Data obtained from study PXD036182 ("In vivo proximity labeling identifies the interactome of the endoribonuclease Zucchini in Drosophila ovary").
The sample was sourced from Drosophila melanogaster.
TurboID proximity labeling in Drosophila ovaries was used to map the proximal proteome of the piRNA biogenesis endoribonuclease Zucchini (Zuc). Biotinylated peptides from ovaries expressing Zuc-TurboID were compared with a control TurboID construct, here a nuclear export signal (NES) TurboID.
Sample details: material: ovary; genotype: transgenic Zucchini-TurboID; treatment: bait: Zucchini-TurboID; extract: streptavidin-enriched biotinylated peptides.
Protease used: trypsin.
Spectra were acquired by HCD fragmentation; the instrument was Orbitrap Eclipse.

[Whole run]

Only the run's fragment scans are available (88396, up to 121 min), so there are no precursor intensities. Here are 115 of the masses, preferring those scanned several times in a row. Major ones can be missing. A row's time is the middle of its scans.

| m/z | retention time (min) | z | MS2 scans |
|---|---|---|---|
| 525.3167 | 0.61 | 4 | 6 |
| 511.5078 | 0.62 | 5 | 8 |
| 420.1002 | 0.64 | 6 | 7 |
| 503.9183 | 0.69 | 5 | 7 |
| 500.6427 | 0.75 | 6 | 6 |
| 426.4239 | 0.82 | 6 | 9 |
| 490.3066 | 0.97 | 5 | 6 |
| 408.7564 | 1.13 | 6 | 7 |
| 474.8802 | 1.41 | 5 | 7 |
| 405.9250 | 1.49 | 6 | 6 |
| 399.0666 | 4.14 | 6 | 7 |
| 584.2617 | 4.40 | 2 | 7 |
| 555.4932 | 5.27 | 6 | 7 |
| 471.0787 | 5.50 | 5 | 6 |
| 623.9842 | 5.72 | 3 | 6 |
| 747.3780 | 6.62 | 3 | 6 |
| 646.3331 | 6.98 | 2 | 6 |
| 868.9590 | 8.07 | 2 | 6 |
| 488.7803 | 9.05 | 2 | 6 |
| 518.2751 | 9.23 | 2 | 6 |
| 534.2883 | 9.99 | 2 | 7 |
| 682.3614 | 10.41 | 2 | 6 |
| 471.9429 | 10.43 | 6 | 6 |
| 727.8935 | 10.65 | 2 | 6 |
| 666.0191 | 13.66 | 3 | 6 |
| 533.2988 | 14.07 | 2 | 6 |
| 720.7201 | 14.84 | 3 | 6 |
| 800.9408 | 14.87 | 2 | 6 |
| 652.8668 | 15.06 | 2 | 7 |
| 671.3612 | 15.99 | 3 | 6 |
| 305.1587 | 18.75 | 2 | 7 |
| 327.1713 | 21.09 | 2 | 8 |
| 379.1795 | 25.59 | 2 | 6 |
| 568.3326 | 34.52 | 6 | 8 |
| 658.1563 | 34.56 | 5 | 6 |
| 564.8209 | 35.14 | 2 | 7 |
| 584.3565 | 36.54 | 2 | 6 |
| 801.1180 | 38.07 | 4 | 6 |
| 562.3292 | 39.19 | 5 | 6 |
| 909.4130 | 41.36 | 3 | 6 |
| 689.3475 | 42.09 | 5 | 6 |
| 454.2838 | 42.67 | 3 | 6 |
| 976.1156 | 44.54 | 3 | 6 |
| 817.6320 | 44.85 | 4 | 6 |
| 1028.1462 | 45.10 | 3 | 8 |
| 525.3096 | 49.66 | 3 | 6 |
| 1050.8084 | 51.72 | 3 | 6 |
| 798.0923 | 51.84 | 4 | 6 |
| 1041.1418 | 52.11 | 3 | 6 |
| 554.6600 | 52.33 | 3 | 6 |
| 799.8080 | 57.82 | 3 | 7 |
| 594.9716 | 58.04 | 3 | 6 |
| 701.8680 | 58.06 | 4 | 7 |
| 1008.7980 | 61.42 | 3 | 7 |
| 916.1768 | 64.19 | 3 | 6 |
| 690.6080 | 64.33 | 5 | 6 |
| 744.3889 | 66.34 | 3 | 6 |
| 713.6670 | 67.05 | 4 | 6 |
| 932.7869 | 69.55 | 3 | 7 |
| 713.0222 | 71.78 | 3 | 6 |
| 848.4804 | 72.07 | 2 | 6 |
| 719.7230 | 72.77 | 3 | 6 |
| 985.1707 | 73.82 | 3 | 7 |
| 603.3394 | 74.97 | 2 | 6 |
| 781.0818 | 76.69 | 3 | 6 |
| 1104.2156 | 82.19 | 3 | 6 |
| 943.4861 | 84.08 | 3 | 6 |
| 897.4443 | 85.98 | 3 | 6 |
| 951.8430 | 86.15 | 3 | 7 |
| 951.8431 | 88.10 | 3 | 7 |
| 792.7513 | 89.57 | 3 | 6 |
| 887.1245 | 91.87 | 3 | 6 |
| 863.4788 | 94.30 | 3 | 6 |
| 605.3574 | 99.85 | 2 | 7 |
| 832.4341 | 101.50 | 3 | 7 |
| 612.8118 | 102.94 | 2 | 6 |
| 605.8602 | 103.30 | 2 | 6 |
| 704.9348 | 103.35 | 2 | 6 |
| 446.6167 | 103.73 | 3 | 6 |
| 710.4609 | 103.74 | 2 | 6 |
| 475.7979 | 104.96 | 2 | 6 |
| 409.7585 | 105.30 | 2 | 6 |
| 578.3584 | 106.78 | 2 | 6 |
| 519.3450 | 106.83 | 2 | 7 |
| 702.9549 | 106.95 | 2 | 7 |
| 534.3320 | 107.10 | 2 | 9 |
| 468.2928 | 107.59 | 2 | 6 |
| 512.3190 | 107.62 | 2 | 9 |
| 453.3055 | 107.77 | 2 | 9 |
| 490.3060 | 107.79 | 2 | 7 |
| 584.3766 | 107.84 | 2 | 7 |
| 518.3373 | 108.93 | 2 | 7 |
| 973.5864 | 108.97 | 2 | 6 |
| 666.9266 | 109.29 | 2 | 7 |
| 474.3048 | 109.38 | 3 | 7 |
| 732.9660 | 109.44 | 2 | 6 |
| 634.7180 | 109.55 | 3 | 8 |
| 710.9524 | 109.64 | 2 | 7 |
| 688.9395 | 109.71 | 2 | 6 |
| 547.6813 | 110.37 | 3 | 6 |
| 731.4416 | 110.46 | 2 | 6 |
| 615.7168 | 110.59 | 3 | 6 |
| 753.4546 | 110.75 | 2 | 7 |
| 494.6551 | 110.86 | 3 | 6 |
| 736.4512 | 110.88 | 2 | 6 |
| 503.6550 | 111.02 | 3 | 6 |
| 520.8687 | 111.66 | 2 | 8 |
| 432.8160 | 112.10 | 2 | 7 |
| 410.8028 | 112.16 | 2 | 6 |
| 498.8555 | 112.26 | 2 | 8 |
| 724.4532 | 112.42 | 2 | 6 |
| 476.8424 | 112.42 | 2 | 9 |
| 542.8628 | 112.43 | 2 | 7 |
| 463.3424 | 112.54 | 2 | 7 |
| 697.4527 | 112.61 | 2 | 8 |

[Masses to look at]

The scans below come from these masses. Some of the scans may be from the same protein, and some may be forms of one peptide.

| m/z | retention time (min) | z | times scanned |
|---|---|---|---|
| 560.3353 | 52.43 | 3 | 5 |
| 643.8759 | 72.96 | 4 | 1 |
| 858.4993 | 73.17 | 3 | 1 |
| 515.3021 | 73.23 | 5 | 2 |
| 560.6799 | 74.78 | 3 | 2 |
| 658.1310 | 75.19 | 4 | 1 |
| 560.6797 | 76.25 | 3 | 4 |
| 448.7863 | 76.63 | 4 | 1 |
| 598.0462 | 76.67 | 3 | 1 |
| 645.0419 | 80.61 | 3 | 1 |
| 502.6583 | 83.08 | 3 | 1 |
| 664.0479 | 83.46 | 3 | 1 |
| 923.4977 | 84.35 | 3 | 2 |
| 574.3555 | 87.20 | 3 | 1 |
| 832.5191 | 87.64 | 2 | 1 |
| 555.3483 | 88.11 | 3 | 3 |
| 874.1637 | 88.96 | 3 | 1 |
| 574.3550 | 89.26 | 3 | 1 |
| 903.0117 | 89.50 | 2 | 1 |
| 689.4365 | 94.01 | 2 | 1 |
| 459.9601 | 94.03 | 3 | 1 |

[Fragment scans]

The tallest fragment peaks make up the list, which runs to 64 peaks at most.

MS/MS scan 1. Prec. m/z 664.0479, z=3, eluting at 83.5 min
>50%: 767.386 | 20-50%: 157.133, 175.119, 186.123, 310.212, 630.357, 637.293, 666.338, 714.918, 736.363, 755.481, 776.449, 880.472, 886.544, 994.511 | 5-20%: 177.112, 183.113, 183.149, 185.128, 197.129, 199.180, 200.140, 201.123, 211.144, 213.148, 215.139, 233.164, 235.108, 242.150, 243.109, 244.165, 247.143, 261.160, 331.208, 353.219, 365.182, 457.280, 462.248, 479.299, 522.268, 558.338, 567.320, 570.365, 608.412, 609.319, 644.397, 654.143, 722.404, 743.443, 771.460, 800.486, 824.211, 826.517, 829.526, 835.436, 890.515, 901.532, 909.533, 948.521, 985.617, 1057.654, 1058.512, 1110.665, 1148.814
Proposed peptides: {"[+57.0215]-KIPLVFLQNITGFMVGR": "fair, 65%", "K[+57.0215]IPLVFLQNITGFMVGR": "speculative, 25%"}
Positional isomers that this scan does not fully resolve.
From: Probable methylcrotonoyl-CoA carboxylase beta chain, mitochondrial (Mccc2, Q9V9A7)
Peak assignments under the best match:
| m/z | ion |
|---|---|
| 175.12 | y1+ |
| 331.21 | y3+ |
| 462.25 | y4+ |
| 609.32 | y5+ |
| 666.34 | y6+ |
| 767.39 | y7+ |
| 880.47 | y8+ |
| 994.51 | y9+ |
| 186.12 | b1+ |
| 608.41 | b5+ |
| 755.48 | b6+ |
| 1110.67 | b9+ |
| 310.21 | internal-PLV |
| 457.28 | internal-PLVF |
| 570.37 | internal-PLVFL |

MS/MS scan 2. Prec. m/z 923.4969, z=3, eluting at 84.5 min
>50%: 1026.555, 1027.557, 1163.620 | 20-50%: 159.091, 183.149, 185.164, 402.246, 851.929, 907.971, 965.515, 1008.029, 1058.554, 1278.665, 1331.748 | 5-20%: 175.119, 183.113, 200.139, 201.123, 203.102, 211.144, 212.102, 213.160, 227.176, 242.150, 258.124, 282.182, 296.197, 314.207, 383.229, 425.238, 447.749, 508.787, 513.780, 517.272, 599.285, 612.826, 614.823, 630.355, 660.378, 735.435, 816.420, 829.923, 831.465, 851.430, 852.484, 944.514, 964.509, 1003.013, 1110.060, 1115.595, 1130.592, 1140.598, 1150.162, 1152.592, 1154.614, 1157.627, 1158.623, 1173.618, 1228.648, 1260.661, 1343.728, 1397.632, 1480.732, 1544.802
Proposed peptides: {"IVTEPLTSLLSASIDAYVSQRFTTR": "good, 90%"}
From: LD45266p (Dmel\CG1575, Q9W3K4)
Peak assignments:
| m/z | ion |
|---|---|
| 175.12 | y1+ |
| 1228.65 | y10+ |
| 614.82 | y10++ |
| 851.43 | y15++ |
| 907.97 | y16++ |
| 964.51 | y17++ |
| 1008.03 | y18++ |
| 1058.55 | y19++ |
| 1163.62 | y21++ |
| 1278.67 | y23++ |
| 213.16 | b2+ |
| 314.21 | b3+ |
| 1154.61 | y21-H2O++ |
| 296.20 | b3-H2O+ |
| 425.24 | b4-H2O+ |
| 185.16 | a2+ |
| 851.93 | y15++ isotope |

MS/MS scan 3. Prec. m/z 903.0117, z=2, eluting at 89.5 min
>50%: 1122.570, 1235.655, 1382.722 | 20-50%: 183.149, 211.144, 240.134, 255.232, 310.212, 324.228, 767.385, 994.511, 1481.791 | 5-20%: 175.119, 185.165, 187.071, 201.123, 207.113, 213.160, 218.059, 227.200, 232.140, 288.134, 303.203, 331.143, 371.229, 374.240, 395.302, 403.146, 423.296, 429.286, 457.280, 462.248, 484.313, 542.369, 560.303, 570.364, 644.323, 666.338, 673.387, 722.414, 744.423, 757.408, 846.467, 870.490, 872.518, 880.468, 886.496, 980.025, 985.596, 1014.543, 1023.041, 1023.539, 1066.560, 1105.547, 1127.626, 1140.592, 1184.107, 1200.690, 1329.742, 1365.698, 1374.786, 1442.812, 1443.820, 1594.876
Proposed peptides: {"IPLVFLQNITGFMVGR": "firm, 99%"}
From: Probable methylcrotonoyl-CoA carboxylase beta chain, mitochondrial (Mccc2, Q9V9A7)
Peak assignments:
| m/z | ion |
|---|---|
| 175.12 | y1+ |
| 232.14 | y2+ |
| 462.25 | y4+ |
| 666.34 | y6+ |
| 767.39 | y7+ |
| 880.47 | y8+ |
| 994.51 | y9+ |
| 1122.57 | y10+ |
| 1235.66 | y11+ |
| 1382.72 | y12+ |
| 1481.79 | y13+ |
| 1594.88 | y14+ |
| 846.47 | y15++ |
| 211.14 | b2+ |
| 324.23 | b3+ |
| 423.30 | b4+ |
| 570.36 | b5+ |
| 1105.55 | y10-NH3+ |
| 1365.70 | y12-NH3+ |
| 183.15 | a2+ |
| 395.30 | a4+ |
| 542.37 | a5+ |
| 185.17 | internal-LV-CO |
| 213.16 | internal-LV |
| 310.21 | internal-PLV |
| 457.28 | internal-PLVF |

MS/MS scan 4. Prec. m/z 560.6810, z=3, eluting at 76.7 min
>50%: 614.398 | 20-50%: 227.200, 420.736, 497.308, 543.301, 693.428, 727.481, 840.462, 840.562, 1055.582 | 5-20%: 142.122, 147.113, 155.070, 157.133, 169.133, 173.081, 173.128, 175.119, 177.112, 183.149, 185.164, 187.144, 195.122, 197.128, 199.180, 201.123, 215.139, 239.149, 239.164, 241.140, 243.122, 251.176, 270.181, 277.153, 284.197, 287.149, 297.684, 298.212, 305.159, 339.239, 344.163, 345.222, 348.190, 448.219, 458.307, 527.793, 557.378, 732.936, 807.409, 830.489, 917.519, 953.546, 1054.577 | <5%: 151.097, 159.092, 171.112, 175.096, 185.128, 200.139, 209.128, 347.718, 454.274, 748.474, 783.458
Proposed peptides: {"SAKPIPVM[+15.9949]ILGVLIGR": "firm, 99%"}
From: Solute carrier family 35 member B1 homolog (meigo, Q9VDD7)
Peak assignments:
| m/z | ion |
|---|---|
| 175.12 | y1+ |
| 345.22 | y3+ |
| 458.31 | y4+ |
| 557.38 | y5+ |
| 614.40 | y6+ |
| 727.48 | y7+ |
| 840.56 | y8+ |
| 497.31 | b5+ |
| 297.68 | b6++ |
| 693.43 | b7+ |
| 840.46 | b8+ |
| 420.74 | b8++ |
| 953.55 | b9+ |
| 169.13 | internal-PV-CO |
| 171.11 | internal-LG |
| 197.13 | internal-PV |
| 200.14 | internal-AK |
| 270.18 | internal-LGV |
| 284.20 | internal-ILG |
| 339.24 | internal-KPI |
| 344.16 | internal-PVM[+15.9949] |

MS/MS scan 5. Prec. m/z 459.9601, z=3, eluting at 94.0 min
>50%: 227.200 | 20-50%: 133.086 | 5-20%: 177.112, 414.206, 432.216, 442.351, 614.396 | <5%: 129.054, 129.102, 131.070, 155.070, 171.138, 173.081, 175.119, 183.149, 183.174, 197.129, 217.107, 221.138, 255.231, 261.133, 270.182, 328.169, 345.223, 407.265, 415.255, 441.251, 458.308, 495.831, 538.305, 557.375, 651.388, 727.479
Against scan 4, the neutral mass is about 302.16 Da lighter. Recurring here: that scan's y1+, y3+, y4+, y5+, y6+ and y7+. Shifted by that mass: scan 4's b8+ to 538.31 (b5+ here), b9+ to 651.39 (b6+ here).
Proposed peptides: {"PIPVMILGVLIGR": "good, 90%"}
From: Solute carrier family 35 member B1 homolog (meigo, Q9VDD7)
Peak assignments:
| m/z | ion |
|---|---|
| 175.12 | y1+ |
| 345.22 | y3+ |
| 458.31 | y4+ |
| 557.38 | y5+ |
| 614.40 | y6+ |
| 727.48 | y7+ |
| 407.27 | b4+ |
| 538.31 | b5+ |
| 651.39 | b6+ |
| 183.15 | a2+ |

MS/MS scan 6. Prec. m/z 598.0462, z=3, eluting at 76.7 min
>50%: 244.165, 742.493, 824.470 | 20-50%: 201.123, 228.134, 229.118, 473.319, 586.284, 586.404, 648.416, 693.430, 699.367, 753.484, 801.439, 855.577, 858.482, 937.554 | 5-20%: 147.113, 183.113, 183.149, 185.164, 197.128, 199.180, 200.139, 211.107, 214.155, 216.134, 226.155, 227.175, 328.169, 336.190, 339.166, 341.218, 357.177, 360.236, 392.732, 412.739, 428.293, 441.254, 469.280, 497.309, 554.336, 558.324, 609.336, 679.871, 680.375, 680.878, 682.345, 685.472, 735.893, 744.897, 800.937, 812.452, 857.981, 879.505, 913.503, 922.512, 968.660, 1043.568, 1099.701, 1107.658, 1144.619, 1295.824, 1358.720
Proposed peptides: {"SAKPIPVMILGVLIGRK": "firm, 99%"}
From: Solute carrier family 35 member B1 homolog (meigo, Q9VDD7)
Peak assignments:
| m/z | ion |
|---|---|
| 147.11 | y1+ |
| 360.24 | y3+ |
| 473.32 | y4+ |
| 586.40 | y5+ |
| 685.47 | y6+ |
| 742.49 | y7+ |
| 855.58 | y8+ |
| 428.29 | y8++ |
| 968.66 | y9+ |
| 1099.70 | y10+ |
| 1295.82 | y12+ |
| 648.42 | y12++ |
| 753.48 | y14++ |
| 497.31 | b5+ |
| 693.43 | b7+ |
| 824.47 | b8+ |
| 412.74 | b8++ |
| 937.55 | b9+ |
| 469.28 | b9++ |
| 1107.66 | b11+ |
| 554.34 | b11++ |
| 197.13 | internal-PV |
| 199.18 | internal-IL-CO |
| 200.14 | internal-AK |
| 226.16 | internal-KP |
| 227.18 | internal-IL |
| 328.17 | internal-PVM |
| 441.25 | internal-IPVM |
Further peaks fit a co-eluting peptide: LDDKNLLVEVQLLESKTYHALSNLPK/5 at m/z 596.93, with b2+ 229.12, y2+ 244.17, y5+ 558.32, b5+ 586.28, b6+ 699.37, b7+ 812.45, y8+ 879.51

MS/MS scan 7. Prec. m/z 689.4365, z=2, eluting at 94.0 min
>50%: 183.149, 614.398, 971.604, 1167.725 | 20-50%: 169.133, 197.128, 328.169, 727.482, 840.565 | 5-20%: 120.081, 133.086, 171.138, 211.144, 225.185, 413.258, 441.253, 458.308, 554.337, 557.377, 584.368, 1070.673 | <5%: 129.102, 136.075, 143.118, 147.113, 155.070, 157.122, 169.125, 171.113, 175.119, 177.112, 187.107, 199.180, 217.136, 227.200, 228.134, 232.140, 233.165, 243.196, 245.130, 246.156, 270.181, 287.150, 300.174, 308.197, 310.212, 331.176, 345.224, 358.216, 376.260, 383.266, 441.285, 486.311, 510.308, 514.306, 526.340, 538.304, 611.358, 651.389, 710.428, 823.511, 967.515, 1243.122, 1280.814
The same neutral mass as scan 5, in a different charge state and at about the same time. Recurring here: that scan's b5+, b6+, y1+, y3+, y4+, y5+, y6+ and y7+.
Proposed peptides: {"PIPVMILGVLIGR": "firm, 99%"}
From: Solute carrier family 35 member B1 homolog (meigo, Q9VDD7)
Peak assignments:
| m/z | ion |
|---|---|
| 175.12 | y1+ |
| 232.14 | y2+ |
| 345.22 | y3+ |
| 458.31 | y4+ |
| 557.38 | y5+ |
| 614.40 | y6+ |
| 727.48 | y7+ |
| 840.57 | y8+ |
| 971.60 | y9+ |
| 486.31 | y9++ |
| 1070.67 | y10+ |
| 1167.73 | y11+ |
| 584.37 | y11++ |
| 1280.81 | y12+ |
| 211.14 | b2+ |
| 308.20 | b3+ |
| 538.30 | b5+ |
| 651.39 | b6+ |
| 441.29 | y4-NH3+ |
| 183.15 | a2+ |
| 510.31 | a5+ |
| 143.12 | internal-LG-CO |
| 169.13 | internal-PV-CO |
| 171.11 | internal-LG |
| 197.13 | internal-PV |
| 217.14 | internal-MI-CO |
| 245.13 | internal-MI |
| 270.18 | internal-LGV |
| 310.21 | internal-IPV |
| 328.17 | internal-PVM |
| 358.22 | internal-MIL |
| 383.27 | internal-ILGV |
| 441.25 | internal-IPVM |
| 554.34 | internal-PVMIL |
| 611.36 | internal-PVMILG |

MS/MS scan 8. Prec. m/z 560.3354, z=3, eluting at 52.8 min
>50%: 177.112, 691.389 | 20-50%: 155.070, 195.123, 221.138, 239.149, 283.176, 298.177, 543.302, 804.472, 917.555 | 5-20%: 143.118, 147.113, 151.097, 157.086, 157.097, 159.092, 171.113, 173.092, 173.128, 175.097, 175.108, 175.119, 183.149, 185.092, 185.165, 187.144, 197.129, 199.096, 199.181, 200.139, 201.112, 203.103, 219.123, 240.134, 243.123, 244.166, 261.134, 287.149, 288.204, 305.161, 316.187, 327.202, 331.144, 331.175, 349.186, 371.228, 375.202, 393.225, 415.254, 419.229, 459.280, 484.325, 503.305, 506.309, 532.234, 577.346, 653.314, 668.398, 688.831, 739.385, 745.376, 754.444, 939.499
Proposed peptides: no peptide assigned

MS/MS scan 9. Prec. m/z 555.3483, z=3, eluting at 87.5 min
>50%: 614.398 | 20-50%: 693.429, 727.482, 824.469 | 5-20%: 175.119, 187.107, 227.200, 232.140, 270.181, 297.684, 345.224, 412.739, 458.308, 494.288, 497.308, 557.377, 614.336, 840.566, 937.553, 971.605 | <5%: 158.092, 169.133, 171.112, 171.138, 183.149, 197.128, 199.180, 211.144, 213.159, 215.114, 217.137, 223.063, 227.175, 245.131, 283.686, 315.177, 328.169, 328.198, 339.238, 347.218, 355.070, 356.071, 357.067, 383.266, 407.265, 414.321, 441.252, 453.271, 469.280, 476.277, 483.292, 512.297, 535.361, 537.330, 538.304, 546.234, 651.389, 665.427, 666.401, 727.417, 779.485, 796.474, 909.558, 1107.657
Compared with scan 4, this peptide measures about 16.00 Da lighter. The peaks in common include that scan's b7+, y1+, y3+, y4+, y5+, y6+, y7+ and y8+. Moved by the same mass, divided by the ion's charge: scan 4's b8+ to 824.47, b8++ to 412.74, b9+ to 937.55.
Proposed peptides: {"SAKPIPVMILGVLIGR": "firm, 99%"}
From: Solute carrier family 35 member B1 homolog (meigo, Q9VDD7)
Peak assignments:
| m/z | ion |
|---|---|
| 175.12 | y1+ |
| 232.14 | y2+ |
| 345.22 | y3+ |
| 458.31 | y4+ |
| 557.38 | y5+ |
| 614.40 | y6+ |
| 727.48 | y7+ |
| 840.57 | y8+ |
| 971.61 | y9+ |
| 497.31 | b5+ |
| 297.68 | b6++ |
| 693.43 | b7+ |
| 347.22 | b7++ |
| 824.47 | b8+ |
| 412.74 | b8++ |
| 937.55 | b9+ |
| 469.28 | b9++ |
| 1107.66 | b11+ |
| 158.09 | y1-NH3+ |
| 215.11 | y2-NH3+ |
| 328.20 | y3-NH3+ |
| 796.47 | a8+ |
| 909.56 | a9+ |
| 169.13 | internal-PV-CO |
| 171.11 | internal-LG |
| 183.15 | internal-PI-CO |
| 197.13 | internal-PV |
| 199.18 | internal-IL-CO |
| 211.14 | internal-PI |
| 213.16 | internal-VL |
| 217.14 | internal-MI-CO |
| 227.18 | internal-IL |
| 245.13 | internal-MI |
| 270.18 | internal-LGV |
| 328.17 | internal-PVM |
| 339.24 | internal-KPI |
| 383.27 | internal-ILGV |
| 407.27 | internal-PIPV |
| 441.25 | internal-IPVM |
| 538.30 | internal-PIPVM |
| 651.39 | internal-PIPVMI |

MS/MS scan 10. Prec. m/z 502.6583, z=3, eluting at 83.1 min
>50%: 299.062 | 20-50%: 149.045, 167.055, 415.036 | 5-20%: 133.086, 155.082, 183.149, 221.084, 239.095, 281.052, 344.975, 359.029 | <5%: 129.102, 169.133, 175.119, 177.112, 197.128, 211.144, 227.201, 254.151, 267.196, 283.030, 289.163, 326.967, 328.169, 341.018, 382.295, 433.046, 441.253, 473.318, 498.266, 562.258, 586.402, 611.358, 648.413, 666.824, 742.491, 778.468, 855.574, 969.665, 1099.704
Against scan 5, the neutral mass is about 128.09 Da heavier. Shifted by that mass: scan 5's y3+ to 473.32 (y4+ here), y4+ to 586.40 (y5+ here), y6+ to 742.49 (y7+ here), y7+ to 855.57 (y8+ here).
Proposed peptides: {"PIPVMILGVLIGRK": "good, 85%"}
From: Solute carrier family 35 member B1 homolog (meigo, Q9VDD7)
Peak assignments:
| m/z | ion |
|---|---|
| 473.32 | y4+ |
| 586.40 | y5+ |
| 742.49 | y7+ |
| 855.57 | y8+ |
| 1099.70 | y10+ |
| 648.41 | y12++ |
| 211.14 | b2+ |
| 129.10 | y1-H2O+ |
| 183.15 | a2+ |

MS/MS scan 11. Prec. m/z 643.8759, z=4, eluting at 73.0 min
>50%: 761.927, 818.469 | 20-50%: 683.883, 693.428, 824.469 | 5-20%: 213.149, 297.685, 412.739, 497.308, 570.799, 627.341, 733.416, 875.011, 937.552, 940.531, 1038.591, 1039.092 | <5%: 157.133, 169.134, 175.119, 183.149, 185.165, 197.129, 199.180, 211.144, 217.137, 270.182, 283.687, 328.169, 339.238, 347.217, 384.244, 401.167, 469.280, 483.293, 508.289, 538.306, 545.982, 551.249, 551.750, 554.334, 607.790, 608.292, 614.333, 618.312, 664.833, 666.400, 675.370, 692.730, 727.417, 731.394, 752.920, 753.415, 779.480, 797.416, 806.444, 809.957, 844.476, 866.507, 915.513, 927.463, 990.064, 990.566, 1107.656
Against scan 6, this peptide measures about 780.36 Da heavier. Shared peaks include scan 6's b5+, b7+, b8+, b8++, b9+, b9++, b11+ and b11++. Shifted by that mass, divided by the ion's charge: scan 6's y1+ to 927.46 (y7+ here), y8++ to 818.47 (y14++ here), y12++ to 1038.59 (y18++ here).
Proposed peptides: {"SAKPIPVMILGVLIGRKSYSWTR": "firm, 99%"}
From: Solute carrier family 35 member B1 homolog (meigo, Q9VDD7)
Peak assignments:
| m/z | ion |
|---|---|
| 175.12 | y1+ |
| 927.46 | y7+ |
| 570.80 | y9++ |
| 627.34 | y10++ |
| 683.88 | y11++ |
| 733.42 | y12++ |
| 761.93 | y13++ |
| 508.29 | y13+++ |
| 818.47 | y14++ |
| 545.98 | y14+++ |
| 875.01 | y15++ |
| 940.53 | y16++ |
| 990.06 | y17++ |
| 1038.59 | y18++ |
| 692.73 | y18+++ |
| 497.31 | b5+ |
| 297.69 | b6++ |
| 693.43 | b7+ |
| 347.22 | b7++ |
| 824.47 | b8+ |
| 412.74 | b8++ |
| 937.55 | b9+ |
| 469.28 | b9++ |
| 1107.66 | b11+ |
| 554.33 | b11++ |
| 675.37 | y11-NH3++ |
| 752.92 | y13-H2O++ |
| 753.42 | y13-NH3++ |
| 809.96 | y14-NH3++ |
| 169.13 | internal-PV-CO |
| 183.15 | internal-PI-CO |
| 197.13 | internal-PV |
| 211.14 | internal-PI |
| 270.18 | internal-LGV |
| 328.17 | internal-PVM |
| 339.24 | internal-KPI |
| 538.31 | internal-PIPVM |
| 990.57 | y17++ isotope |
| 1039.09 | y18++ isotope |

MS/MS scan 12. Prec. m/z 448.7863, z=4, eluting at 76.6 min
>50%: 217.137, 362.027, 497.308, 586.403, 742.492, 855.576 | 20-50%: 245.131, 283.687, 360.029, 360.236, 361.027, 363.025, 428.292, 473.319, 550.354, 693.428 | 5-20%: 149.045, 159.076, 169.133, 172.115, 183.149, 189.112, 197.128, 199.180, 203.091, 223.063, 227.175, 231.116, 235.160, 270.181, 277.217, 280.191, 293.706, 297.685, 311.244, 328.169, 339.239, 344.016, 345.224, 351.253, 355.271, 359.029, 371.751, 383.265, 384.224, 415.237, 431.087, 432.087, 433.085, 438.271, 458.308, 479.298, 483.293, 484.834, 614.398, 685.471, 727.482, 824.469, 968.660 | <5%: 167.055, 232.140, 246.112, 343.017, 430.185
The same neutral mass as scan 6, at another charge and at about the same time. Shared peaks include that scan's y3+, y4+, y5+, y6+, y7+, y8+, y8++ and y9+.
Proposed peptides: {"SAKPIPVMILGVLIGRK": "firm, 99%"}
From: Solute carrier family 35 member B1 homolog (meigo, Q9VDD7)
Peak assignments:
| m/z | ion |
|---|---|
| 360.24 | y3+ |
| 473.32 | y4+ |
| 586.40 | y5+ |
| 293.71 | y5++ |
| 685.47 | y6+ |
| 742.49 | y7+ |
| 371.75 | y7++ |
| 855.58 | y8+ |
| 428.29 | y8++ |
| 968.66 | y9+ |
| 484.83 | y9++ |
| 550.35 | y10++ |
| 159.08 | b2+ |
| 384.22 | b4+ |
| 497.31 | b5+ |
| 297.69 | b6++ |
| 693.43 | b7+ |
| 824.47 | b8+ |
| 479.30 | b5-H2O+ |
| 169.13 | internal-PV-CO |
| 197.13 | internal-PV |
| 199.18 | internal-IL-CO |
| 217.14 | internal-MI-CO |
| 227.18 | internal-IL |
| 231.12 | internal-VM |
| 245.13 | internal-MI |
| 270.18 | internal-LGV |
| 328.17 | internal-PVM |
| 339.24 | internal-KPI |
| 383.27 | internal-ILGV |
| 415.24 | internal-MILG |

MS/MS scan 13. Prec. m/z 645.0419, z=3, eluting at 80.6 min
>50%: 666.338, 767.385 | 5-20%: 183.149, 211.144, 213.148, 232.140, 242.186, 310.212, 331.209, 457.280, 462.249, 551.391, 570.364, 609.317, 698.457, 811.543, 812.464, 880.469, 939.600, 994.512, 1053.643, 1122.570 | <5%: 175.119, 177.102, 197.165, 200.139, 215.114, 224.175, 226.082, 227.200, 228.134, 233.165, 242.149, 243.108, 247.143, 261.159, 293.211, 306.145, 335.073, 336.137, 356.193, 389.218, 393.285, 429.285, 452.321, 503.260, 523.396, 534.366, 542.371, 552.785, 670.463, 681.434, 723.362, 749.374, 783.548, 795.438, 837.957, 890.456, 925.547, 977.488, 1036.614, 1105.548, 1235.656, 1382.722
Relative to scan 3, the neutral mass is about 128.10 Da heavier. Shared peaks include that scan's y4+, y6+, y7+, y8+, y9+, y10+, y11+ and y12+. Shifted by that mass: scan 3's b3+ to 452.32 (b4+ here), b4+ to 551.39 (b5+ here), b5+ to 698.46 (b6+ here).
Proposed peptides: {"KIPLVFLQNITGFMVGR": "firm, 99%"}
From: Probable methylcrotonoyl-CoA carboxylase beta chain, mitochondrial (Mccc2, Q9V9A7)
Peak assignments:
| m/z | ion |
|---|---|
| 175.12 | y1+ |
| 232.14 | y2+ |
| 331.21 | y3+ |
| 462.25 | y4+ |
| 609.32 | y5+ |
| 666.34 | y6+ |
| 767.39 | y7+ |
| 880.47 | y8+ |
| 994.51 | y9+ |
| 1122.57 | y10+ |
| 1235.66 | y11+ |
| 1382.72 | y12+ |
| 242.19 | b2+ |
| 452.32 | b4+ |
| 551.39 | b5+ |
| 698.46 | b6+ |
| 811.54 | b7+ |
| 939.60 | b8+ |
| 1053.64 | b9+ |
| 215.11 | y2-NH3+ |
| 749.37 | y7-H2O+ |
| 977.49 | y9-NH3+ |
| 1105.55 | y10-NH3+ |
| 552.79 | y10-H2O++ |
| 837.96 | y15-NH3++ |
| 224.18 | b2-H2O+ |
| 534.37 | b5-NH3+ |
| 681.43 | b6-NH3+ |
| 1036.61 | b9-NH3+ |
| 523.40 | a5+ |
| 670.46 | a6+ |
| 783.55 | a7+ |
| 183.15 | internal-IP-CO |
| 200.14 | internal-NI-CO |
| 211.14 | internal-IP |
| 228.13 | internal-NI |
| 233.17 | internal-FL-CO |
| 242.15 | internal-LQ |
| 243.11 | internal-QN |
| 247.14 | internal-VF |
| 261.16 | internal-FL |
| 306.15 | internal-TGF |
| 310.21 | internal-PLV |
| 336.14 | internal-GFM |
| 356.19 | internal-LQN |
| 389.22 | internal-FLQ |
| 457.28 | internal-PLVF |
| 503.26 | internal-FLQN |
| 570.36 | internal-PLVFL |

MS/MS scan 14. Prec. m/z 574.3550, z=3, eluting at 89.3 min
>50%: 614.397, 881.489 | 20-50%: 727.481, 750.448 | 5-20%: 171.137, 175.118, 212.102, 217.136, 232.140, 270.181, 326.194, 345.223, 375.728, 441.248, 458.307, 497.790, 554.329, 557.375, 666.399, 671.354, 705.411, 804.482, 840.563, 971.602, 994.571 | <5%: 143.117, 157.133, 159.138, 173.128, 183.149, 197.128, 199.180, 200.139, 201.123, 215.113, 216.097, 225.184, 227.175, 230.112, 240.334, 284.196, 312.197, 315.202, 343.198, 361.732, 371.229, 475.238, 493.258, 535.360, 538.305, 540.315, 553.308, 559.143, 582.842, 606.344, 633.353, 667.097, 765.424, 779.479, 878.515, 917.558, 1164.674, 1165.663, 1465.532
Relative to scan 9, the neutral mass is about 57.02 Da heavier. Recurring here: that scan's y2+, y3+, y4+, y5+, y6+, y7+, y8+ and y9+. Shifted by that mass, divided by the ion's charge: that scan's b5+ to 554.33, b6++ to 326.19, b7+ to 750.45, b7++ to 375.73, b8+ to 881.49.
Proposed peptides: {"[+57.0215]-SAKPIPVMILGVLIGR": "fair, 65%"}
From: Solute carrier family 35 member B1 homolog (meigo, Q9VDD7), if the peptide is right
Peak assignments:
| m/z | ion |
|---|---|
| 175.12 | y1+ |
| 232.14 | y2+ |
| 345.22 | y3+ |
| 458.31 | y4+ |
| 557.38 | y5+ |
| 614.40 | y6+ |
| 727.48 | y7+ |
| 840.56 | y8+ |
| 971.60 | y9+ |
| 216.10 | b2+ |
| 441.25 | b4+ |
| 554.33 | b5+ |
| 326.19 | b6++ |
| 750.45 | b7+ |
| 375.73 | b7++ |
| 881.49 | b8+ |
| 994.57 | b9+ |
| 497.79 | b9++ |
| 1164.67 | b11+ |
| 582.84 | b11++ |
| 215.11 | y2-NH3+ |
| 197.13 | internal-PV |
| 199.18 | internal-IL-CO |
| 200.14 | internal-AK |
| 227.18 | internal-IL |
| 270.18 | internal-LGV |
| 284.20 | internal-ILG |
| 538.31 | internal-PIPVM |

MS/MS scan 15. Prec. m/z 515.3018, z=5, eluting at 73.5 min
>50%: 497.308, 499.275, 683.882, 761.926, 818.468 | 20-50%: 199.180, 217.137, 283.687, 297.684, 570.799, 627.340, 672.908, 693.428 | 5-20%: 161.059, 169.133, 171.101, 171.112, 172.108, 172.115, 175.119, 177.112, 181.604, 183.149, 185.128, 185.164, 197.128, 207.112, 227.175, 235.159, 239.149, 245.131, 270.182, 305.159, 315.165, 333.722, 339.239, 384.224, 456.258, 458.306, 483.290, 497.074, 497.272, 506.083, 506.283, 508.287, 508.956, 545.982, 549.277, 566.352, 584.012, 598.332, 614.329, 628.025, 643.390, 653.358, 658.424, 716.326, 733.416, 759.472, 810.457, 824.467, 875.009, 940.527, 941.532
Same neutral mass as scan 11, at another charge. The peaks in common include that scan's y11++, y12++, y13++, y13+++, y14++, y14+++, y15++ and y16++.
Proposed peptides: {"SAKPIPVMILGVLIGRKSYSWTR": "firm, 99%"}
From: Solute carrier family 35 member B1 homolog (meigo, Q9VDD7)
Peak assignments:
| m/z | ion |
|---|---|
| 175.12 | y1+ |
| 549.28 | y4+ |
| 570.80 | y9++ |
| 627.34 | y10++ |
| 683.88 | y11++ |
| 456.26 | y11+++ |
| 733.42 | y12++ |
| 761.93 | y13++ |
| 508.29 | y13+++ |
| 818.47 | y14++ |
| 545.98 | y14+++ |
| 875.01 | y15++ |
| 940.53 | y16++ |
| 384.22 | b4+ |
| 497.31 | b5+ |
| 297.68 | b6++ |
| 693.43 | b7+ |
| 824.47 | b8+ |
| 169.13 | internal-PV-CO |
| 171.11 | internal-LG |
| 197.13 | internal-PV |
| 199.18 | internal-IL-CO |
| 217.14 | internal-MI-CO |
| 227.18 | internal-IL |
| 245.13 | internal-MI |
| 270.18 | internal-LGV |
| 339.24 | internal-KPI |

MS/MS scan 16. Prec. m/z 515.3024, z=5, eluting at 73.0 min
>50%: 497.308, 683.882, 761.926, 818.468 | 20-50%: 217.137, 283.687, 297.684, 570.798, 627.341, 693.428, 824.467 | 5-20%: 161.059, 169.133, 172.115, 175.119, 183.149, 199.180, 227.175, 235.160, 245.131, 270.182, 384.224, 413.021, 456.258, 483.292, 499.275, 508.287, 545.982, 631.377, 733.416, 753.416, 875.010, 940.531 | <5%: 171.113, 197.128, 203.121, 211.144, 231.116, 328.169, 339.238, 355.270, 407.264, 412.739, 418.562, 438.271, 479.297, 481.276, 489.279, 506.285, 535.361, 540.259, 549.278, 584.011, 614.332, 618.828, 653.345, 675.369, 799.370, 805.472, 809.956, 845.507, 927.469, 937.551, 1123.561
Same neutral mass as scan 11, at another charge and at about the same time. Recurring here: that scan's y11++, y12++, y13++, y13+++, y14++, y14+++, y15++ and y16++.
Proposed peptides: {"SAKPIPVMILGVLIGRKSYSWTR": "firm, 99%"}
From: Solute carrier family 35 member B1 homolog (meigo, Q9VDD7)
Peak assignments:
| m/z | ion |
|---|---|
| 175.12 | y1+ |
| 549.28 | y4+ |
| 799.37 | y6+ |
| 927.47 | y7+ |
| 570.80 | y9++ |
| 627.34 | y10++ |
| 418.56 | y10+++ |
| 683.88 | y11++ |
| 456.26 | y11+++ |
| 733.42 | y12++ |
| 489.28 | y12+++ |
| 761.93 | y13++ |
| 508.29 | y13+++ |
| 818.47 | y14++ |
| 545.98 | y14+++ |
| 875.01 | y15++ |
| 940.53 | y16++ |
| 805.47 | y21+++ |
| 384.22 | b4+ |
| 497.31 | b5+ |
| 297.68 | b6++ |
| 693.43 | b7+ |
| 824.47 | b8+ |
| 412.74 | b8++ |
| 937.55 | b9+ |
| 1123.56 | y9-NH3+ |
| 618.83 | y10-NH3++ |
| 675.37 | y11-NH3++ |
| 753.42 | y13-NH3++ |
| 809.96 | y14-NH3++ |
| 479.30 | b5-H2O+ |
| 169.13 | internal-PV-CO |
| 171.11 | internal-LG |
| 183.15 | internal-PI-CO |
| 197.13 | internal-PV |
| 199.18 | internal-IL-CO |
| 203.12 | internal-VM-CO |
| 211.14 | internal-PI |
| 217.14 | internal-MI-CO |
| 227.18 | internal-IL |
| 231.12 | internal-VM |
| 245.13 | internal-MI |
| 270.18 | internal-LGV |
| 328.17 | internal-PVM |
| 339.24 | internal-KPI |
| 407.26 | internal-PIPV |

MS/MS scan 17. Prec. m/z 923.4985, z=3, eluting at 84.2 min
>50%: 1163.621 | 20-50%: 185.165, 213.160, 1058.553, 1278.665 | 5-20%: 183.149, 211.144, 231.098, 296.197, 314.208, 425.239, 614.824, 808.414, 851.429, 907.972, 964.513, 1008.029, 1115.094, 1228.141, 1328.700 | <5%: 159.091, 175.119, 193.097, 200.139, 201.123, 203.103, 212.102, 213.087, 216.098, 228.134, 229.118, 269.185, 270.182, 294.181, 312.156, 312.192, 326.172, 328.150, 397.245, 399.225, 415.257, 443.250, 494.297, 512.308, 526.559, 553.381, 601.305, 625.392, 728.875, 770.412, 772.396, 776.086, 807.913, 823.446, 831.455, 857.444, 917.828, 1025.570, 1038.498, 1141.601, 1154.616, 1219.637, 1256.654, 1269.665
The same precursor as scan 2 and at about the same time. Shared peaks include that scan's y10++, y15++, y16++, y17++, y18++, y19++, y21++ and y23++.
Proposed peptides: {"IVTEPLTSLLSASIDAYVSQRFTTR": "firm, 99%"}
From: LD45266p (Dmel\CG1575, Q9W3K4)
Peak assignments:
| m/z | ion |
|---|---|
| 175.12 | y1+ |
| 614.82 | y10++ |
| 728.88 | y12++ |
| 772.40 | y13++ |
| 807.91 | y14++ |
| 851.43 | y15++ |
| 907.97 | y16++ |
| 964.51 | y17++ |
| 1008.03 | y18++ |
| 1058.55 | y19++ |
| 1115.09 | y20++ |
| 1163.62 | y21++ |
| 1228.14 | y22++ |
| 1278.67 | y23++ |
| 213.16 | b2+ |
| 314.21 | b3+ |
| 443.25 | b4+ |
| 1154.62 | y21-H2O++ |
| 1219.64 | y22-NH3++ |
| 1269.67 | y23-H2O++ |
| 296.20 | b3-H2O+ |
| 425.24 | b4-H2O+ |
| 823.45 | b8-H2O+ |
| 185.17 | a2+ |
| 415.26 | a4+ |
| 917.83 | precursor-NH3+++ |
| 183.15 | internal-PL-CO |
| 201.12 | internal-VT |
| 203.10 | internal-TT |
| 211.14 | internal-PL |
| 213.09 | internal-TE-H2O |
| 216.10 | internal-SQ |
| 229.12 | internal-ID |
| 231.10 | internal-TE |
| 294.18 | internal-PLT-H2O |
| 312.19 | internal-PLT |
| 328.15 | internal-TEP |
| 399.23 | internal-PLTS |
| 512.31 | internal-PLTSL |
| 625.39 | internal-PLTSLL |
| 808.41 | y14++ isotope |

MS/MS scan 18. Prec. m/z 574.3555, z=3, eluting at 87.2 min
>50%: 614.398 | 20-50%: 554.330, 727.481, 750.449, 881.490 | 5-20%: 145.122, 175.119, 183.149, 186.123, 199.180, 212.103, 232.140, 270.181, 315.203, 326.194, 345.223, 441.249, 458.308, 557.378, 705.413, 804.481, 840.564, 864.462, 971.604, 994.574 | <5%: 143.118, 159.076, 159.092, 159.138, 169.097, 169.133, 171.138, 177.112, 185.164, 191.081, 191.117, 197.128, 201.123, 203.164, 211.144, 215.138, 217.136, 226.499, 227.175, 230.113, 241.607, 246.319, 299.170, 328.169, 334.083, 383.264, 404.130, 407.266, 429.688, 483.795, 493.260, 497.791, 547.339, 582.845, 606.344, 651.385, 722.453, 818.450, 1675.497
Compared with scan 9, the neutral mass is about 57.02 Da heavier. Shared peaks include that scan's y2+, y3+, y4+, y5+, y6+, y7+, y8+ and y9+. Shifted by that mass, divided by the ion's charge: that scan's b5+ to 554.33, b6++ to 326.19, b7+ to 750.45, b8+ to 881.49, b9+ to 994.57.
Proposed peptides: {"SAK[+57.0215]PIPVMILGVLIGR": "tentative, 60%", "[+57.0215]-SAKPIPVMILGVLIGR": "speculative, 10%"}
Positional isomers that this scan does not fully resolve.
From: Solute carrier family 35 member B1 homolog (meigo, Q9VDD7), if the peptide is right
Peak assignments under the best match:
| m/z | ion |
|---|---|
| 175.12 | y1+ |
| 232.14 | y2+ |
| 345.22 | y3+ |
| 458.31 | y4+ |
| 557.38 | y5+ |
| 614.40 | y6+ |
| 727.48 | y7+ |
| 840.56 | y8+ |
| 971.60 | y9+ |
| 159.08 | b2+ |
| 441.25 | b4+ |
| 554.33 | b5+ |
| 651.39 | b6+ |
| 326.19 | b6++ |
| 750.45 | b7+ |
| 881.49 | b8+ |
| 994.57 | b9+ |
| 497.79 | b9++ |
| 582.85 | b11++ |
| 864.46 | b8-NH3+ |
| 722.45 | a7+ |
| 169.13 | internal-PV-CO |
| 183.15 | internal-PI-CO |
| 197.13 | internal-PV |
| 199.18 | internal-IL-CO |
| 211.14 | internal-PI |
| 227.18 | internal-IL |
| 270.18 | internal-LGV |
| 328.17 | internal-PVM |
| 383.26 | internal-ILGV |
| 407.27 | internal-PIPV |

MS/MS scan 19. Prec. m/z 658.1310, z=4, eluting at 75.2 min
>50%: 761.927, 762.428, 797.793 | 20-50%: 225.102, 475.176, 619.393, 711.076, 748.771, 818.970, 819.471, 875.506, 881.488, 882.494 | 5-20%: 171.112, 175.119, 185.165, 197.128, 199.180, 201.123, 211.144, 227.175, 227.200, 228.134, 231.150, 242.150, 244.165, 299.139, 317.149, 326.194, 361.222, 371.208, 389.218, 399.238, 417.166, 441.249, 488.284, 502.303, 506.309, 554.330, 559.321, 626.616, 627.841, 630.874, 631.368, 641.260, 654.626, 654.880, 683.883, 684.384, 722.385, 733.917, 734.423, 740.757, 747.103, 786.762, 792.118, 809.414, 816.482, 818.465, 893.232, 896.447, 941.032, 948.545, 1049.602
Proposed peptides: {"SAK[+57.0215]PIPVMILGVLIGRKSYSWTR": "speculative, 15%", "[+57.0215]-SAKPIPVMILGVLIGRKSYSWTR": "speculative, 15%"}
Positional isomers that this scan does not fully resolve.
From: Solute carrier family 35 member B1 homolog (meigo, Q9VDD7), if the peptide is right
Peak assignments under the best match:
| m/z | ion |
|---|---|
| 175.12 | y1+ |
| 683.88 | y11++ |
| 761.93 | y13++ |
| 818.47 | y14++ |
| 441.25 | b4+ |
| 554.33 | b5+ |
| 326.19 | b6++ |
| 881.49 | b8+ |
| 762.43 | y13++ isotope |
| 882.49 | b8+ isotope |

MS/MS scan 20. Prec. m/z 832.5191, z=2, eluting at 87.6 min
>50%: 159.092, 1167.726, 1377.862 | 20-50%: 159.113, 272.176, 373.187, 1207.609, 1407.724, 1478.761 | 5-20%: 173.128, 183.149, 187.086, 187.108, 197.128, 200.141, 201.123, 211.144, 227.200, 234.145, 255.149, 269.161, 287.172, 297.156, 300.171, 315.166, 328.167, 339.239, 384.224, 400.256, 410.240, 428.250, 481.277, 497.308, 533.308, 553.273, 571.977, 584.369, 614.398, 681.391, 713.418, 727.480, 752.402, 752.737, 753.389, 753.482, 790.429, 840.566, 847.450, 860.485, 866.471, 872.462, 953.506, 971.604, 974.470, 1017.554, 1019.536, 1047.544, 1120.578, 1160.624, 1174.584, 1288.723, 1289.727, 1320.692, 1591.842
Same neutral mass as scan 9, at another charge and at about the same time. Shared peaks include that scan's b5+, y6+, y7+, y8+ and y9+.
Proposed peptides: {"SAKPIPVMILGVLIGR": "firm, 99%"}
From: Solute carrier family 35 member B1 homolog (meigo, Q9VDD7)
Peak assignments:
| m/z | ion |
|---|---|
| 614.40 | y6+ |
| 727.48 | y7+ |
| 840.57 | y8+ |
| 971.60 | y9+ |
| 1167.73 | y11+ |
| 584.37 | y11++ |
| 1377.86 | y13+ |
| 753.48 | y14++ |
| 287.17 | b3+ |
| 384.22 | b4+ |
| 497.31 | b5+ |
| 269.16 | b3-H2O+ |
| 328.17 | internal-PVM |
| 339.24 | internal-KPI |

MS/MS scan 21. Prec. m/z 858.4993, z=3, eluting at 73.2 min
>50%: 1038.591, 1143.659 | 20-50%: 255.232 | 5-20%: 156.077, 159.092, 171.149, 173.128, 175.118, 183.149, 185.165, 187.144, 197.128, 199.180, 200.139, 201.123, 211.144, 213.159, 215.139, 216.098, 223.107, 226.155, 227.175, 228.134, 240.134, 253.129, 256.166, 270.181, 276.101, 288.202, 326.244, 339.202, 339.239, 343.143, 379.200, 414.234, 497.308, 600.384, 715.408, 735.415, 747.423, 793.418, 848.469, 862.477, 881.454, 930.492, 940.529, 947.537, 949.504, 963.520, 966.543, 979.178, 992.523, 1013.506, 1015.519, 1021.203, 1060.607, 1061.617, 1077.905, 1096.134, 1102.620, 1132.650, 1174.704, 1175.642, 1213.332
Proposed peptides: {"SAKPIPVMILGVLIGRKSYSWTR as its M+1 isotope": "tentative, 60%"}
From: Solute carrier family 35 member B1 homolog (meigo, Q9VDD7), if the peptide is right
Peak assignments:
| m/z | ion |
|---|---|
| 175.12 | y1+ |
| 940.53 | y16++ |
| 1038.59 | y18++ |
| 1143.66 | y20++ |
| 497.31 | b5+ |
| 270.18 | internal-LGV |
| 326.24 | internal-VLI |
| 339.24 | internal-KPI |
| 379.20 | internal-KSY |
| 159.09 | immonium W |

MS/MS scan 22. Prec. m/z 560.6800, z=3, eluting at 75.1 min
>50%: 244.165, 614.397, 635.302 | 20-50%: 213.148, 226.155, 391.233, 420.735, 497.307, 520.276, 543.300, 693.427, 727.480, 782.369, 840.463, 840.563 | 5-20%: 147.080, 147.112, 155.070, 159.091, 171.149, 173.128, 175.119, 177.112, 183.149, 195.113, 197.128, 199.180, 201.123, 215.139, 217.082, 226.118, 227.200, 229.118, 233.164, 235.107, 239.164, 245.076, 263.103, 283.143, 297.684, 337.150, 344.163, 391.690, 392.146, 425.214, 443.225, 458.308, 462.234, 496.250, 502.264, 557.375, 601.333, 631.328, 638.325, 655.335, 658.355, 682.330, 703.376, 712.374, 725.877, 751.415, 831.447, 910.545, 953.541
The same precursor as scan 4, but 2 min earlier. The peaks in common include scan 4's b8++, b9+, y1+, y4+, y5+, y6+, y7+ and y8+.
Proposed peptides: {"SAKPIPVM[+15.9949]ILGVLIGR": "firm, 99%"}
From: Solute carrier family 35 member B1 homolog (meigo, Q9VDD7)
Peak assignments:
| m/z | ion |
|---|---|
| 175.12 | y1+ |
| 458.31 | y4+ |
| 557.38 | y5+ |
| 614.40 | y6+ |
| 727.48 | y7+ |
| 840.56 | y8+ |
| 497.31 | b5+ |
| 297.68 | b6++ |
| 693.43 | b7+ |
| 840.46 | b8+ |
| 420.74 | b8++ |
| 953.54 | b9+ |
| 344.16 | internal-PVM[+15.9949] |
Further peaks fit a co-eluting peptide: ENKAAWKAQYFIKVVELFDEFPK/5 at m/z 560.90, with y1+ 147.11, y2+ 244.17, y3+ 391.23, b4+ 443.23, y4+ 520.28, y5+ 635.30, y6+ 782.37

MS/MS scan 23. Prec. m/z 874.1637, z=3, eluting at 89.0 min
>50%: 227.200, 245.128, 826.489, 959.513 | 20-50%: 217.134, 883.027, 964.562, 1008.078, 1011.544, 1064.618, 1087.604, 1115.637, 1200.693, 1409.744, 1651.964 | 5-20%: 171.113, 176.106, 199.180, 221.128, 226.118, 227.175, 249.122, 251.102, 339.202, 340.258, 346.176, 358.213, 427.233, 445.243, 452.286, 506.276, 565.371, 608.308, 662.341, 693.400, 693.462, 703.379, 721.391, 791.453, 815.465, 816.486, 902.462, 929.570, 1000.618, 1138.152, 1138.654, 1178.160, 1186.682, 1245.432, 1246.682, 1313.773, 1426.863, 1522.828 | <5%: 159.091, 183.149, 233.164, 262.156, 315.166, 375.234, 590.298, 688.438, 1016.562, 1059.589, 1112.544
Proposed peptides: {"FTPFLSYLPQLLLKPTVGESTLR": "firm, 99%"}
From: LD45266p (Dmel\CG1575, Q9W3K4)
Peak assignments:
| m/z | ion |
|---|---|
| 662.34 | y6+ |
| 959.51 | y9+ |
| 1087.60 | y10+ |
| 1200.69 | y11+ |
| 1313.77 | y12+ |
| 1426.86 | y13+ |
| 1651.96 | y15+ |
| 826.49 | y15++ |
| 883.03 | y16++ |
| 964.56 | y17++ |
| 1008.08 | y18++ |
| 1064.62 | y19++ |
| 1138.15 | y20++ |
| 1186.68 | y21++ |
| 791.45 | y21+++ |
| 249.12 | b2+ |
| 346.18 | b3+ |
| 1178.16 | y21-NH3++ |
| 221.13 | a2+ |
| 199.18 | internal-LL-CO |
| 217.13 | internal-PF-CO |
| 226.12 | internal-PQ |
| 227.18 | internal-LL |
| 245.13 | internal-PF |
| 251.10 | internal-SY |
| 339.20 | internal-LPQ |
| 340.26 | internal-LLL |
| 358.21 | internal-PFL |
| 445.24 | internal-PFLS |
| 452.29 | internal-LPQL |
| 565.37 | internal-PQLLL |
| 608.31 | internal-PFLSY |
| 693.46 | internal-PQLLLK |
| 721.39 | internal-PFLSYL |
| 1138.65 | y20++ isotope |

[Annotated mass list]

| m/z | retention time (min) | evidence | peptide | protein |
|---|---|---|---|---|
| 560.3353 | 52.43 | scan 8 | not assigned | - |
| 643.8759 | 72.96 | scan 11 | SAKPIPVMILGVLIGRKSYSWTR | meigo |
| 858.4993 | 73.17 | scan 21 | SAKPIPVMILGVLIGRKSYSWTR as its M+1 isotope (uncertain) | meigo, if the peptide is right |
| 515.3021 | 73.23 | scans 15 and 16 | SAKPIPVMILGVLIGRKSYSWTR | meigo |
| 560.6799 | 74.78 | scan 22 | SAKPIPVM[+15.9949]ILGVLIGR | meigo |
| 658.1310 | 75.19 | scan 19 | SAK[+57.0215]PIPVMILGVLIGRKSYSWTR (only a guess) | meigo, if the peptide is right |
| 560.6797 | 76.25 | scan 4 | SAKPIPVM[+15.9949]ILGVLIGR | meigo |
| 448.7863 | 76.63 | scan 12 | SAKPIPVMILGVLIGRK | meigo |
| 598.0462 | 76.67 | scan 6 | SAKPIPVMILGVLIGRK | meigo |
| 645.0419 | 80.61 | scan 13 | KIPLVFLQNITGFMVGR | Mccc2 |
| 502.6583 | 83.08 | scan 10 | PIPVMILGVLIGRK | meigo |
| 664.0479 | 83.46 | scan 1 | [+57.0215]-KIPLVFLQNITGFMVGR (site uncertain) | Mccc2 |
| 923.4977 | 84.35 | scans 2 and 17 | IVTEPLTSLLSASIDAYVSQRFTTR | LD45266p (Q9W3K4) |
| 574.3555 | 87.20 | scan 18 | SAK[+57.0215]PIPVMILGVLIGR (uncertain) | meigo, if the peptide is right |
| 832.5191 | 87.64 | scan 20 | SAKPIPVMILGVLIGR | meigo |
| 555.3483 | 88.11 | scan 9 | SAKPIPVMILGVLIGR | meigo |
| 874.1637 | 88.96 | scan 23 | FTPFLSYLPQLLLKPTVGESTLR | LD45266p (Q9W3K4) |
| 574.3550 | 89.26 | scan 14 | [+57.0215]-SAKPIPVMILGVLIGR (uncertain) | meigo, if the peptide is right |
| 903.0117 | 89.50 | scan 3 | IPLVFLQNITGFMVGR | Mccc2 |
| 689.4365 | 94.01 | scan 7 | PIPVMILGVLIGR | meigo |
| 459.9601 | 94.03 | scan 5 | PIPVMILGVLIGR | meigo |

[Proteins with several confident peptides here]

- Scans 1, 3 and 13: 2 peptides of Probable methylcrotonoyl-CoA carboxylase beta chain, mitochondrial (Mccc2, Q9V9A7). These scans cover residues 410-426 of its 578 residues.
- Scans 2, 17 and 23: 2 peptides of LD45266p (Dmel\CG1575, Q9W3K4). These scans cover residues 469-493 and 523-545 of its 637 residues.
- Scans 4, 5, 6, 7, 9, 10, 11, 12, 15, 16, 20 and 22: 5 peptides of Solute carrier family 35 member B1 homolog (meigo, Q9VDD7). These scans cover residues 117-139 of its 338 residues. Scans 14, 18, 19 and 21 may belong here too.